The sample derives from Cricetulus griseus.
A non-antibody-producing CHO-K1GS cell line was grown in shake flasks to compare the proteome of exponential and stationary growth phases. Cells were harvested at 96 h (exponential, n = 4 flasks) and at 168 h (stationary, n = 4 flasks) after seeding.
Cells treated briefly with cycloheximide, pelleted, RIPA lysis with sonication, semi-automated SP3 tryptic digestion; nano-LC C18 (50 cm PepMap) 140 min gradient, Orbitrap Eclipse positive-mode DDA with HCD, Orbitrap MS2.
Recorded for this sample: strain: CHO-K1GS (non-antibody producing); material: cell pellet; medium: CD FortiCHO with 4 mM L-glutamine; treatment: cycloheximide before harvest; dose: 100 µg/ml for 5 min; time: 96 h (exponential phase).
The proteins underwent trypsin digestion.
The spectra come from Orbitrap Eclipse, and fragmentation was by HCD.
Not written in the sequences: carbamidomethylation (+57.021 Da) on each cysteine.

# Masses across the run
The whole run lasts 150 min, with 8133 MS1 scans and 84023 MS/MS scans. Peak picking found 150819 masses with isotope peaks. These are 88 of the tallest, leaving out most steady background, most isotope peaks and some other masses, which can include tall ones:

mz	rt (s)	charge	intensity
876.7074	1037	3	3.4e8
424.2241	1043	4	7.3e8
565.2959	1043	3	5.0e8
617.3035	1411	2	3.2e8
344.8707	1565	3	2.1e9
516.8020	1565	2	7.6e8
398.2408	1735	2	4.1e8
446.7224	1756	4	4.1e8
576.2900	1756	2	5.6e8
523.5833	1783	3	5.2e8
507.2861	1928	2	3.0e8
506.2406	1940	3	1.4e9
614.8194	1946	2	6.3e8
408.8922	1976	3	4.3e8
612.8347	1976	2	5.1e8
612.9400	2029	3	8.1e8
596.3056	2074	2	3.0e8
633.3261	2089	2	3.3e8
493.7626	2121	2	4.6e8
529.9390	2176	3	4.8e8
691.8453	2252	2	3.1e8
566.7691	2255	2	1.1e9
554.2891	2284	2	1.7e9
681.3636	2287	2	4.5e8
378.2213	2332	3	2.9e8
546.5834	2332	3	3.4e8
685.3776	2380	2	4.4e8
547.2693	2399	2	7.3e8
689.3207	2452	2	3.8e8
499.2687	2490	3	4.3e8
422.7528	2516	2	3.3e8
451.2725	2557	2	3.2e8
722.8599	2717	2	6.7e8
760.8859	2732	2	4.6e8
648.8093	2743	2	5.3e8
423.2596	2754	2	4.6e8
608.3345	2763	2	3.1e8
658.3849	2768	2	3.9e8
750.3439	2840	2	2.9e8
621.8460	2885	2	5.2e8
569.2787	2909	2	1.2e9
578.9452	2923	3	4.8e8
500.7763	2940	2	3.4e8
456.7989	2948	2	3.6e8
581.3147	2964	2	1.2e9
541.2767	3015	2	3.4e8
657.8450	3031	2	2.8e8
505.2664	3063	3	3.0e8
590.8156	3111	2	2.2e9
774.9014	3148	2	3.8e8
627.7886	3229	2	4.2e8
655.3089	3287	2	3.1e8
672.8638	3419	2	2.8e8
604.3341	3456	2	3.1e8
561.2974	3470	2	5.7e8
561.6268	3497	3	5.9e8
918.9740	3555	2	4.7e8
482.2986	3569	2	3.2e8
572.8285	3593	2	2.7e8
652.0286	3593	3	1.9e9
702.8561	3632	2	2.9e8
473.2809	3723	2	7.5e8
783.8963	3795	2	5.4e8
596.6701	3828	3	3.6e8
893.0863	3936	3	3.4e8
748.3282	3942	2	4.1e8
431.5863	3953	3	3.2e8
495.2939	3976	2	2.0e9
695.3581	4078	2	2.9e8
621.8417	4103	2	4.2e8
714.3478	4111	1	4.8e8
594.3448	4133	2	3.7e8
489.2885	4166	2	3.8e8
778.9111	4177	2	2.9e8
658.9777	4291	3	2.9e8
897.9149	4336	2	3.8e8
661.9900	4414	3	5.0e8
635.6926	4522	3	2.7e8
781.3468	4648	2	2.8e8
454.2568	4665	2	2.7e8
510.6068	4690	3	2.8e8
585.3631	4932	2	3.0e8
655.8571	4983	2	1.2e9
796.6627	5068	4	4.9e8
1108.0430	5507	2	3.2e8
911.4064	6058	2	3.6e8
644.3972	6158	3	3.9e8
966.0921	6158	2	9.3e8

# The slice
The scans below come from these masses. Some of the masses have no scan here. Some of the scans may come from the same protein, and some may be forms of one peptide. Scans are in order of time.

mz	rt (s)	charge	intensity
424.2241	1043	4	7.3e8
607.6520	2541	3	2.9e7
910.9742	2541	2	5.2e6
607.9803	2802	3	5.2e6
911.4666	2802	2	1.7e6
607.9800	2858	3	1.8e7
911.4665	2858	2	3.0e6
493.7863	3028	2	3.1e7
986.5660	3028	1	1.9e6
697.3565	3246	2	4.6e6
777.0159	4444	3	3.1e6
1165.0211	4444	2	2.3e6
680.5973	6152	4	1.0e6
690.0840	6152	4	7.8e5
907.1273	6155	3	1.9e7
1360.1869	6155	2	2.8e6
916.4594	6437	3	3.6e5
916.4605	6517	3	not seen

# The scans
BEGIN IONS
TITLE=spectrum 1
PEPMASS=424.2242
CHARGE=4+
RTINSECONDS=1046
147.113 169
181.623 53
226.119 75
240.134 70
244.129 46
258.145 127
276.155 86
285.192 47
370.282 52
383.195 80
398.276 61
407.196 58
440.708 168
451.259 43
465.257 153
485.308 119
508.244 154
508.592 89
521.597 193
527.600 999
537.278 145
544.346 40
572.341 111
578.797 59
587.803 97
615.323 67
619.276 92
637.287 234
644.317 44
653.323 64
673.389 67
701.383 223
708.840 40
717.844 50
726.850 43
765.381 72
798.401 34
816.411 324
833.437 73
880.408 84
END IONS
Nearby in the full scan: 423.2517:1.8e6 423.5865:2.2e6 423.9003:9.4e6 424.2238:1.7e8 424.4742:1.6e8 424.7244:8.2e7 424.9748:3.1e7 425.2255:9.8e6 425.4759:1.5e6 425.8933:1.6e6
Matched peaks: none
First choice: unidentified

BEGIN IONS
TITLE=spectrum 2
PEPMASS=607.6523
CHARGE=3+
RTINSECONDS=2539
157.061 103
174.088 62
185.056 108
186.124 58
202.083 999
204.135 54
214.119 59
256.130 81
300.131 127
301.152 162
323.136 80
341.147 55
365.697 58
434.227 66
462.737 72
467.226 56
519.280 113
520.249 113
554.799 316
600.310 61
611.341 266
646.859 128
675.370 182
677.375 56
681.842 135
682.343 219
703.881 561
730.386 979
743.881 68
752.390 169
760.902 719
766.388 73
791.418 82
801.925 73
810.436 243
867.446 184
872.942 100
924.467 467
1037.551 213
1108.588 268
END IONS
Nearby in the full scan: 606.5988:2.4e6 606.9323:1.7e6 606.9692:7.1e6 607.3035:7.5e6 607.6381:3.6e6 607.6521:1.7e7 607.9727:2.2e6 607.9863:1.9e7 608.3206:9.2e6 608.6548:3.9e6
Matched peaks:
  520.249 y6
  730.386 y8 +PL
  365.697 y8²⁺
  867.446 y9 +H
  434.227 y9²⁺
  924.467 y10 +G
  462.737 y10²⁺
  1037.551 y11 +L
  519.280 y11²⁺
  1108.588 y12 +A
  554.799 y12²⁺
  611.341 y13²⁺ +I
  646.859 y14²⁺ +A
  675.370 y15²⁺ +G
  703.881 y16²⁺ +G
  760.902 y17²⁺ +N
  810.436 y18²⁺ +V
  202.083 b2 +SN
  301.152 b3 +V
  752.390 y17-NH3²⁺
  801.925 y18-NH3²⁺
  185.056 b2-NH3
  766.388 b9-H2O
  174.088 a2
  186.124 internal-NV-CO
  214.119 internal-NV
  300.131 internal-NGGA
First choice: SNVNGGAIALGHPLGGSGSR [confident]
From: a variant or close relative of Unconventional myosin-Vb (I79_013090, G3HQI8)

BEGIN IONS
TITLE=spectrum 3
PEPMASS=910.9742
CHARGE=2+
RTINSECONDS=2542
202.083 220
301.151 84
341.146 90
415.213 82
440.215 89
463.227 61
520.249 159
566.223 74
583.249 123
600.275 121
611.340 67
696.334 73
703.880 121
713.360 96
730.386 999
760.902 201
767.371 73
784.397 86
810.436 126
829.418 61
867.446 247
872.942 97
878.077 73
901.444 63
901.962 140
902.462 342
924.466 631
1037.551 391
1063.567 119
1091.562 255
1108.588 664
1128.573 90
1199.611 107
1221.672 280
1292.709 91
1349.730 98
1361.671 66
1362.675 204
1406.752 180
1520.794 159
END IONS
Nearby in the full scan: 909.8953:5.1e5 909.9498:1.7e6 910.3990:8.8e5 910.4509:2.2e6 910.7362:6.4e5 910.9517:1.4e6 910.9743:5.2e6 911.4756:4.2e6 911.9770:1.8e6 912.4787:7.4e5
The same neutral mass as scan 2, at another charge and at about the same time. Recurring here: that scan's y9, y10, y11, y12, y13²⁺, y16²⁺, y17²⁺ and y18²⁺.
Matched peaks:
  463.227 y5
  520.249 y6 +G
  730.386 y8 +PL
  867.446 y9 +H
  924.466 y10 +G
  1037.551 y11 +L
  1108.588 y12 +A
  1221.672 y13 +I
  611.340 y13²⁺
  1292.709 y14 +A
  1349.730 y15 +G
  1406.752 y16 +G
  703.880 y16²⁺
  1520.794 y17 +N
  760.902 y17²⁺
  810.436 y18²⁺ +V
  202.083 b2 +SN
  301.151 b3 +V
  600.275 b7
  713.360 b8 +I
  784.397 b9 +A
  1091.562 b12 +LGH
  583.249 b7-NH3
  696.334 b8-NH3
  767.371 b9-NH3
  1063.567 a12
  901.962 parent-H2O²⁺
  902.462 parent-NH3²⁺
First choice: SNVNGGAIALGHPLGGSGSR [confident]
From: a variant or close relative of Unconventional myosin-Vb (I79_013090, G3HQI8)

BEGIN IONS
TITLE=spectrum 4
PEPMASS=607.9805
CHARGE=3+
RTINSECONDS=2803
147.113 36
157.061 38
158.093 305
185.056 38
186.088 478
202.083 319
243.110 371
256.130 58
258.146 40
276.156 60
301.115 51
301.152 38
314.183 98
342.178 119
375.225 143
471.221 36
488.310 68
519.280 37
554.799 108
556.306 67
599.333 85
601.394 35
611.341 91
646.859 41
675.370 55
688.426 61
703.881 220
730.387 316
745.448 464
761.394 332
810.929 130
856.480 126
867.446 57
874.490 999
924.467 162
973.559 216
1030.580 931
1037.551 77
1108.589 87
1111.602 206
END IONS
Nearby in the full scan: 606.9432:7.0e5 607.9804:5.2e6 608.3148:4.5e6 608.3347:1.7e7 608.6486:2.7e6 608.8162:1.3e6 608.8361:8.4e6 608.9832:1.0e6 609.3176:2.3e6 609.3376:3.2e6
Against scan 2, the neutral mass is about 0.98 Da heavier. Recurring here: scan 2's y11, y11²⁺, y12, y12²⁺, y13²⁺, y14²⁺, y15²⁺ and y16²⁺. Moved by the same mass, divided by the ion's charge: that scan's y17²⁺ to 761.394, y18²⁺ to 810.929.
Matched peaks:
  730.387 y8
  867.446 y9 +H
  924.467 y10 +G
  1037.551 y11 +L
  519.280 y11²⁺
  1108.589 y12 +A
  554.799 y12²⁺
  611.341 y13²⁺ +I
  646.859 y14²⁺ +A
  675.370 y15²⁺ +G
  703.881 y16²⁺ +G
  761.394 y17²⁺ +N(deam)
  810.929 y18²⁺ +V
  202.083 b2 +SN
  301.152 b3 +V
  158.093 y1-NH3
  185.056 b2-NH3
  186.088 internal-GGA
  301.115 internal-N(deam)GGA
First choice: SNVN(deam)GGAIALGHPLGGSGSR [confident]
From: a variant or close relative of Unconventional myosin-Vb (I79_013090, G3HQI8)

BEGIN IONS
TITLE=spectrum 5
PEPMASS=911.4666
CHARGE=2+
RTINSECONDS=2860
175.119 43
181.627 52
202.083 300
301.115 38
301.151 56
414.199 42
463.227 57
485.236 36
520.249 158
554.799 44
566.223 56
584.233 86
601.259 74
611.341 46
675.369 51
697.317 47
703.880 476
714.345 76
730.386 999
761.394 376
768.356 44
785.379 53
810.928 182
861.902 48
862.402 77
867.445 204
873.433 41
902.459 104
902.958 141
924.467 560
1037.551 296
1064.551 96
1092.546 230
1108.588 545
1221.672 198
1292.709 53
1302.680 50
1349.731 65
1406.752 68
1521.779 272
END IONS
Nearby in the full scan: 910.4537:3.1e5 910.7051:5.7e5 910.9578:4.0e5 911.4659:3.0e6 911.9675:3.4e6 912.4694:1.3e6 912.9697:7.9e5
The same neutral mass as scan 4, at another charge. Recurring here: that scan's y11, y12, y12²⁺, y13²⁺, y15²⁺, y16²⁺, y17²⁺ and y18²⁺.
Matched peaks:
  175.119 y1 +R
  463.227 y5
  520.249 y6 +G
  730.386 y8 +PL
  867.445 y9 +H
  924.467 y10 +G
  1037.551 y11 +L
  1108.588 y12 +A
  554.799 y12²⁺
  1221.672 y13 +I
  611.341 y13²⁺
  1292.709 y14 +A
  1349.731 y15 +G
  675.369 y15²⁺
  1406.752 y16 +G
  703.880 y16²⁺
  1521.779 y17 +N(deam)
  761.394 y17²⁺
  810.928 y18²⁺ +V
  202.083 b2 +SN
  301.151 b3 +V
  601.259 b7
  714.345 b8 +I
  785.379 b9 +A
  1092.546 b12 +LGH
  1302.680 b14 +PL
  584.233 b7-NH3
  697.317 b8-NH3
  768.356 b9-NH3
  1064.551 a12
  902.459 parent-H2O²⁺
  902.958 parent-NH3²⁺
  301.115 internal-N(deam)GGA
First choice: SNVN(deam)GGAIALGHPLGGSGSR [confident]
From: a variant or close relative of Unconventional myosin-Vb (I79_013090, G3HQI8)

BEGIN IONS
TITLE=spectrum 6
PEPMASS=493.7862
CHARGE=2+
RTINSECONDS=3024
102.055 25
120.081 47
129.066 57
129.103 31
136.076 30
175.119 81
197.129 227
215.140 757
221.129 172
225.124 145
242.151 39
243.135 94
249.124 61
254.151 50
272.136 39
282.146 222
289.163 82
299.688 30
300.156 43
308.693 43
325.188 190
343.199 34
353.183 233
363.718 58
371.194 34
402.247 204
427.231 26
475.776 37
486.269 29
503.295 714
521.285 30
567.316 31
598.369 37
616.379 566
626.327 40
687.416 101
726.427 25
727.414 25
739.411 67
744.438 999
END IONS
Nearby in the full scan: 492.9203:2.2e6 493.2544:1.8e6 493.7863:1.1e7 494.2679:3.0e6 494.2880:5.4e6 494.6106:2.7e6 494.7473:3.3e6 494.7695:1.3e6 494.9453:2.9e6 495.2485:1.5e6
Matched peaks:
  175.119 y1 +R
  289.163 y2 +N
  402.247 y3 +L
  503.295 y4 +T
  616.379 y5 +L
  308.693 y5²⁺
  687.416 y6 +A
  744.438 y7 +G
  243.135 b2 +EI
  300.156 b3 +G
  371.194 b4 +A
  272.136 y2-NH3
  486.269 y4-NH3
  598.369 y5-H2O
  299.688 y5-H2O²⁺
  726.427 y7-H2O
  727.414 y7-NH3
  363.718 y7-H2O²⁺
  225.124 b2-H2O
  282.146 b3-H2O
  353.183 b4-H2O
  567.316 b6-H2O
  102.055 a1
  215.140 a2
  343.199 a4
  129.066 internal-GA
  242.151 internal-IGA
First choice: EIGALTLNR [confident]
From: Unconventional myosin-Vb (I79_013090, G3HQI8)

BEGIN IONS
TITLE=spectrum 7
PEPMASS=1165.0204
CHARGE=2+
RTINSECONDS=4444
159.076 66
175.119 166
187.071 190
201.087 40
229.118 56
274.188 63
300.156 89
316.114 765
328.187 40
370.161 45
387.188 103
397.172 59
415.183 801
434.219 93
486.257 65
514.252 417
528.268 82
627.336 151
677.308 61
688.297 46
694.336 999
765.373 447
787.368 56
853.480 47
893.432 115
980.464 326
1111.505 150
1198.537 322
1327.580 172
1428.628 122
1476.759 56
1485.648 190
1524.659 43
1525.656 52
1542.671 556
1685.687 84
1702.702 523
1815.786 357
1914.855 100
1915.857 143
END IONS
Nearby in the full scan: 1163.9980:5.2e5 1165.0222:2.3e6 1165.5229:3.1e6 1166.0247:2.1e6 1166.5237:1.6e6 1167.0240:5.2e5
Matched peaks:
  175.119 y1 +R
  274.188 y2 +V
  434.219 y3 +C
  694.336 y5 +PY
  765.373 y6 +A
  893.432 y7 +Q
  980.464 y8 +S
  1111.505 y9 +M
  1198.537 y10 +S
  1327.580 y11 +E
  1428.628 y12 +T
  1485.648 y13 +G
  1542.671 y14 +G
  1702.702 y15 +C
  1815.786 y16 +L
  1914.855 y17 +V
  187.071 b2 +DA
  316.114 b3 +E
  415.183 b4 +V
  514.252 b5 +V
  627.336 b6 +L
  787.368 b7 +C
  677.308 y5-NH3
  1524.659 y14-H2O
  1525.656 y14-NH3
  1685.687 y15-NH3
  397.172 b4-H2O
  159.076 a2
  387.188 a4
  486.257 a5
  201.087 internal-AE
  229.118 internal-EV
  300.156 internal-AEV
  328.187 internal-EVV
  1915.857 y17 M+1
First choice: DAEVVLCGGTESMSQAPYCVR [confident]
From: Unconventional myosin-Vb (I79_013090, G3HQI8)

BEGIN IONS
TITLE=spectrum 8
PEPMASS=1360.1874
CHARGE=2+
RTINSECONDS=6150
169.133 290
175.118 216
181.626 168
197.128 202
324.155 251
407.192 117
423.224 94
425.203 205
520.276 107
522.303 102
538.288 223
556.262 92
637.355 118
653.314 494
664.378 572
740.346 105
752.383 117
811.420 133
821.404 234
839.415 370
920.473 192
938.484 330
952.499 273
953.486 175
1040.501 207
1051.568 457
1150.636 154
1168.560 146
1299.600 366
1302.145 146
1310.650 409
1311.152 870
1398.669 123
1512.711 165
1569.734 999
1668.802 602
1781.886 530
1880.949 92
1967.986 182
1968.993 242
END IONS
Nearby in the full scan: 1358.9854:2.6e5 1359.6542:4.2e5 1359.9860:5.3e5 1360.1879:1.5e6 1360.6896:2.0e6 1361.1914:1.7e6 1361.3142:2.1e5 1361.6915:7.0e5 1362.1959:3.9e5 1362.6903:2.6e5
Matched peaks:
  175.118 y1 +R
  522.303 y4 +YLA
  664.378 y6 +AA
  1040.501 y10
  1168.560 y11 +Q
  1299.600 y12 +M
  1398.669 y13 +V
  1512.711 y14 +N
  1569.734 y15 +G
  1668.802 y16 +V
  1781.886 y17 +I
  1880.949 y18 +V
  1967.986 y19 +S
  1310.650 y25²⁺
  197.128 b2 +VP
  423.224 b4 +PE
  637.355 b6 +TI
  752.383 b7 +D
  839.415 b8 +S
  938.484 b9 +V
  1051.568 b10 +I
  1150.636 b11 +V
  1302.145 y25-NH3²⁺
  821.404 b8-H2O
  920.473 b9-H2O
  169.133 a2
  811.420 a8
  324.155 internal-PPE
  425.203 internal-PPET
  538.288 internal-PPETI
  556.262 internal-PETID
  653.314 internal-PPETID
  1311.152 y25²⁺ M+1
  1968.993 y19 M+1
First choice: VPPETIDSVIVGNVMQSSSDAAYLAR [confident]
From: Unconventional myosin-Vb (I79_013090, G3HQI8)

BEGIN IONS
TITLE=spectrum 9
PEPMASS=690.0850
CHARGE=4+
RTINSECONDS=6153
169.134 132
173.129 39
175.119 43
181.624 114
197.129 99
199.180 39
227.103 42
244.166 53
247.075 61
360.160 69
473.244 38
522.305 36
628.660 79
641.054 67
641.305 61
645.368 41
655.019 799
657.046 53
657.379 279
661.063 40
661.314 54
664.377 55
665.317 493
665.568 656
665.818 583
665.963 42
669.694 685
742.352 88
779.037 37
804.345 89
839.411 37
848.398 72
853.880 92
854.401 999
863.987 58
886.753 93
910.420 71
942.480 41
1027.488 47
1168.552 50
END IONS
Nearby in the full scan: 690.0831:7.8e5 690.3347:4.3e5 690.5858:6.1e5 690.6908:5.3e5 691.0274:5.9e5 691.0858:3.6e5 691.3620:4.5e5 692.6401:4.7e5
Matched peaks:
  175.119 y1 +R
  522.305 y4 +YLA
  664.377 y6 +AA
  804.345 y15²⁺
  853.880 y16²⁺ +V
  910.420 y17²⁺ +I
  641.054 y24⁴⁺
  665.317 y25⁴⁺ +P
  197.129 b2 +VP
  839.411 b8
  169.134 a2
  641.305 y24⁴⁺ M+1
  665.568 y25⁴⁺ M+1
  665.818 y25⁴⁺ M+2
First choice: VPPETIDSVIVGNVMQSSSDAAYLAR with a calcium ion in place of two protons (+37.947 Da) (unlocalised) [possible]
From: Unconventional myosin-Vb (I79_013090, G3HQI8), if the peptide is right

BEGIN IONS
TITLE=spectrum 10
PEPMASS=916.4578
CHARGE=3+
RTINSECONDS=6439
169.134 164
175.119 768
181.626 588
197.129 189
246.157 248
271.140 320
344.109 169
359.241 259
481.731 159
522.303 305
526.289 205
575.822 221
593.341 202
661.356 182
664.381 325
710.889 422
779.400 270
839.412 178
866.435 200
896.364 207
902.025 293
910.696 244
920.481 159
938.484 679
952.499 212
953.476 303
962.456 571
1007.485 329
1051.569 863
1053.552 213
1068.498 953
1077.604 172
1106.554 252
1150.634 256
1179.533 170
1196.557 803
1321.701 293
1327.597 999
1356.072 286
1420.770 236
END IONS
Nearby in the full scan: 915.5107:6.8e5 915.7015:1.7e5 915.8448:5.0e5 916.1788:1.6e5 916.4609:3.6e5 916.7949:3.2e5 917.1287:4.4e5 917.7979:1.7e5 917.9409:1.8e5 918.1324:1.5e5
Against scan 8, this peptide measures about 27.99 Da heavier. Shared peaks include scan 8's b2, b8, b9, b10, b11, y1, y4 and y6. Moved by the same mass: that scan's y10 to 1068.498, y11 to 1196.557, y12 to 1327.597.
Matched peaks:
  175.119 y1 +R
  246.157 y2 +A
  359.241 y3 +L
  522.303 y4 +Y
  593.341 y5 +A
  664.381 y6 +A
  779.400 y7 +D
  866.435 y8 +S
  953.476 y9 +S
  1068.498 y10 +S(fo)
  1196.557 y11 +Q
  1327.597 y12 +M
  197.129 b2 +VP
  839.412 b8
  938.484 b9 +V
  1051.569 b10 +I
  1150.634 b11 +V
  1321.701 b13 +GN
  1420.770 b14 +V
  1179.533 y11-NH3
  920.481 b9-H2O
  169.134 a2
  271.140 internal-VGN
First choice: VPPETIDSVIVGNVMQS(fo)SSDAAYLAR [probable]
From: Unconventional myosin-Vb (I79_013090, G3HQI8)

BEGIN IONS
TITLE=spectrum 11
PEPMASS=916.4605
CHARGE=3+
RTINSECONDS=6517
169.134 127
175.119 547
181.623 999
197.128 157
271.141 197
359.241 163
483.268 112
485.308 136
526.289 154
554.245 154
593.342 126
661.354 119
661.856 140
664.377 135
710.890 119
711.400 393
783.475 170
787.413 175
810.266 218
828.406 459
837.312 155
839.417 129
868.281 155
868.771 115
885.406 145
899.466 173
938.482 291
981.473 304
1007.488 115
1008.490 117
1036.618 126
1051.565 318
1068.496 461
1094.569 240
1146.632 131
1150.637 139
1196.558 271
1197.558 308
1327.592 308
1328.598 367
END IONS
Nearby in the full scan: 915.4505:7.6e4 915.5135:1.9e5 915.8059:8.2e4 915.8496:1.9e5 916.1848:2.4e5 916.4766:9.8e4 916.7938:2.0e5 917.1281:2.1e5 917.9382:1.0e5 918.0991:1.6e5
Matched peaks:
  175.119 y1 +R
  359.241 y3 +LA
  593.342 y5 +AY
  664.377 y6 +A
  981.473 y9 +S(fo)SD
  1068.496 y10 +S
  1196.558 y11 +Q
  1327.592 y12 +M
  197.128 b2 +VP
  839.417 b8
  938.482 b9 +V
  1051.565 b10 +I
  1150.637 b11 +V
  169.134 a2
  271.141 internal-VGN
  1197.558 y11 M+1
  1328.598 y12 M+1
First choice: VPPETIDSVIVGNVMQSS(fo)SDAAYLAR [possible]; else VPPETIDSVIVGNVMQSSS(fo)DAAYLAR [possible]
Localization is not certain.
From: Unconventional myosin-Vb (I79_013090, G3HQI8)

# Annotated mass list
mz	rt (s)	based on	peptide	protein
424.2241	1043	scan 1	unknown	-
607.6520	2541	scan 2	SNVNGGAIALGHPLGGSGSR	a variant or close relative of Unconventional myosin-Vb (G3HQI8)
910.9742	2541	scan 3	SNVNGGAIALGHPLGGSGSR	a variant or close relative of Unconventional myosin-Vb (G3HQI8)
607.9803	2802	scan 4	SNVN(deam)GGAIALGHPLGGSGSR	a variant or close relative of Unconventional myosin-Vb (G3HQI8)
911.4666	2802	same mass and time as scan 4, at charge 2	SNVN(deam)GGAIALGHPLGGSGSR	a variant or close relative of Unconventional myosin-Vb (G3HQI8)
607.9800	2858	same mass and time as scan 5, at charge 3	SNVN(deam)GGAIALGHPLGGSGSR	a variant or close relative of Unconventional myosin-Vb (G3HQI8)
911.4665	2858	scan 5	SNVN(deam)GGAIALGHPLGGSGSR	a variant or close relative of Unconventional myosin-Vb (G3HQI8)
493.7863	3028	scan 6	EIGALTLNR	Unconventional myosin-Vb (G3HQI8)
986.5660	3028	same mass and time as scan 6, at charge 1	EIGALTLNR	Unconventional myosin-Vb (G3HQI8)
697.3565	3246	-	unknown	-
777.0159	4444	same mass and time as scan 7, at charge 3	DAEVVLCGGTESMSQAPYCVR	Unconventional myosin-Vb (G3HQI8)
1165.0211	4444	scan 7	DAEVVLCGGTESMSQAPYCVR	Unconventional myosin-Vb (G3HQI8)
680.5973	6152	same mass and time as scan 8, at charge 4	VPPETIDSVIVGNVMQSSSDAAYLAR	Unconventional myosin-Vb (G3HQI8)
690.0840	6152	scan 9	VPPETIDSVIVGNVMQSSSDAAYLAR + a calcium ion in place of two protons (+37.947 Da) (site open) (only a guess)	Unconventional myosin-Vb (G3HQI8), if the peptide is right
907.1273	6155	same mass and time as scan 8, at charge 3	VPPETIDSVIVGNVMQSSSDAAYLAR	Unconventional myosin-Vb (G3HQI8)
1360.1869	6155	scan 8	VPPETIDSVIVGNVMQSSSDAAYLAR	Unconventional myosin-Vb (G3HQI8)
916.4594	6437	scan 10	VPPETIDSVIVGNVMQS(fo)SSDAAYLAR	Unconventional myosin-Vb (G3HQI8)
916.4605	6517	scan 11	VPPETIDSVIVGNVMQSS(fo)SDAAYLAR (site uncertain)	Unconventional myosin-Vb (G3HQI8)

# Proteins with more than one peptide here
- Scans 2, 3, 4, 5, 6, 7, 8, 10 and 11: 4 peptides of Unconventional myosin-Vb (I79_013090, G3HQI8) or of its close relatives. Scan 9 may belong here too.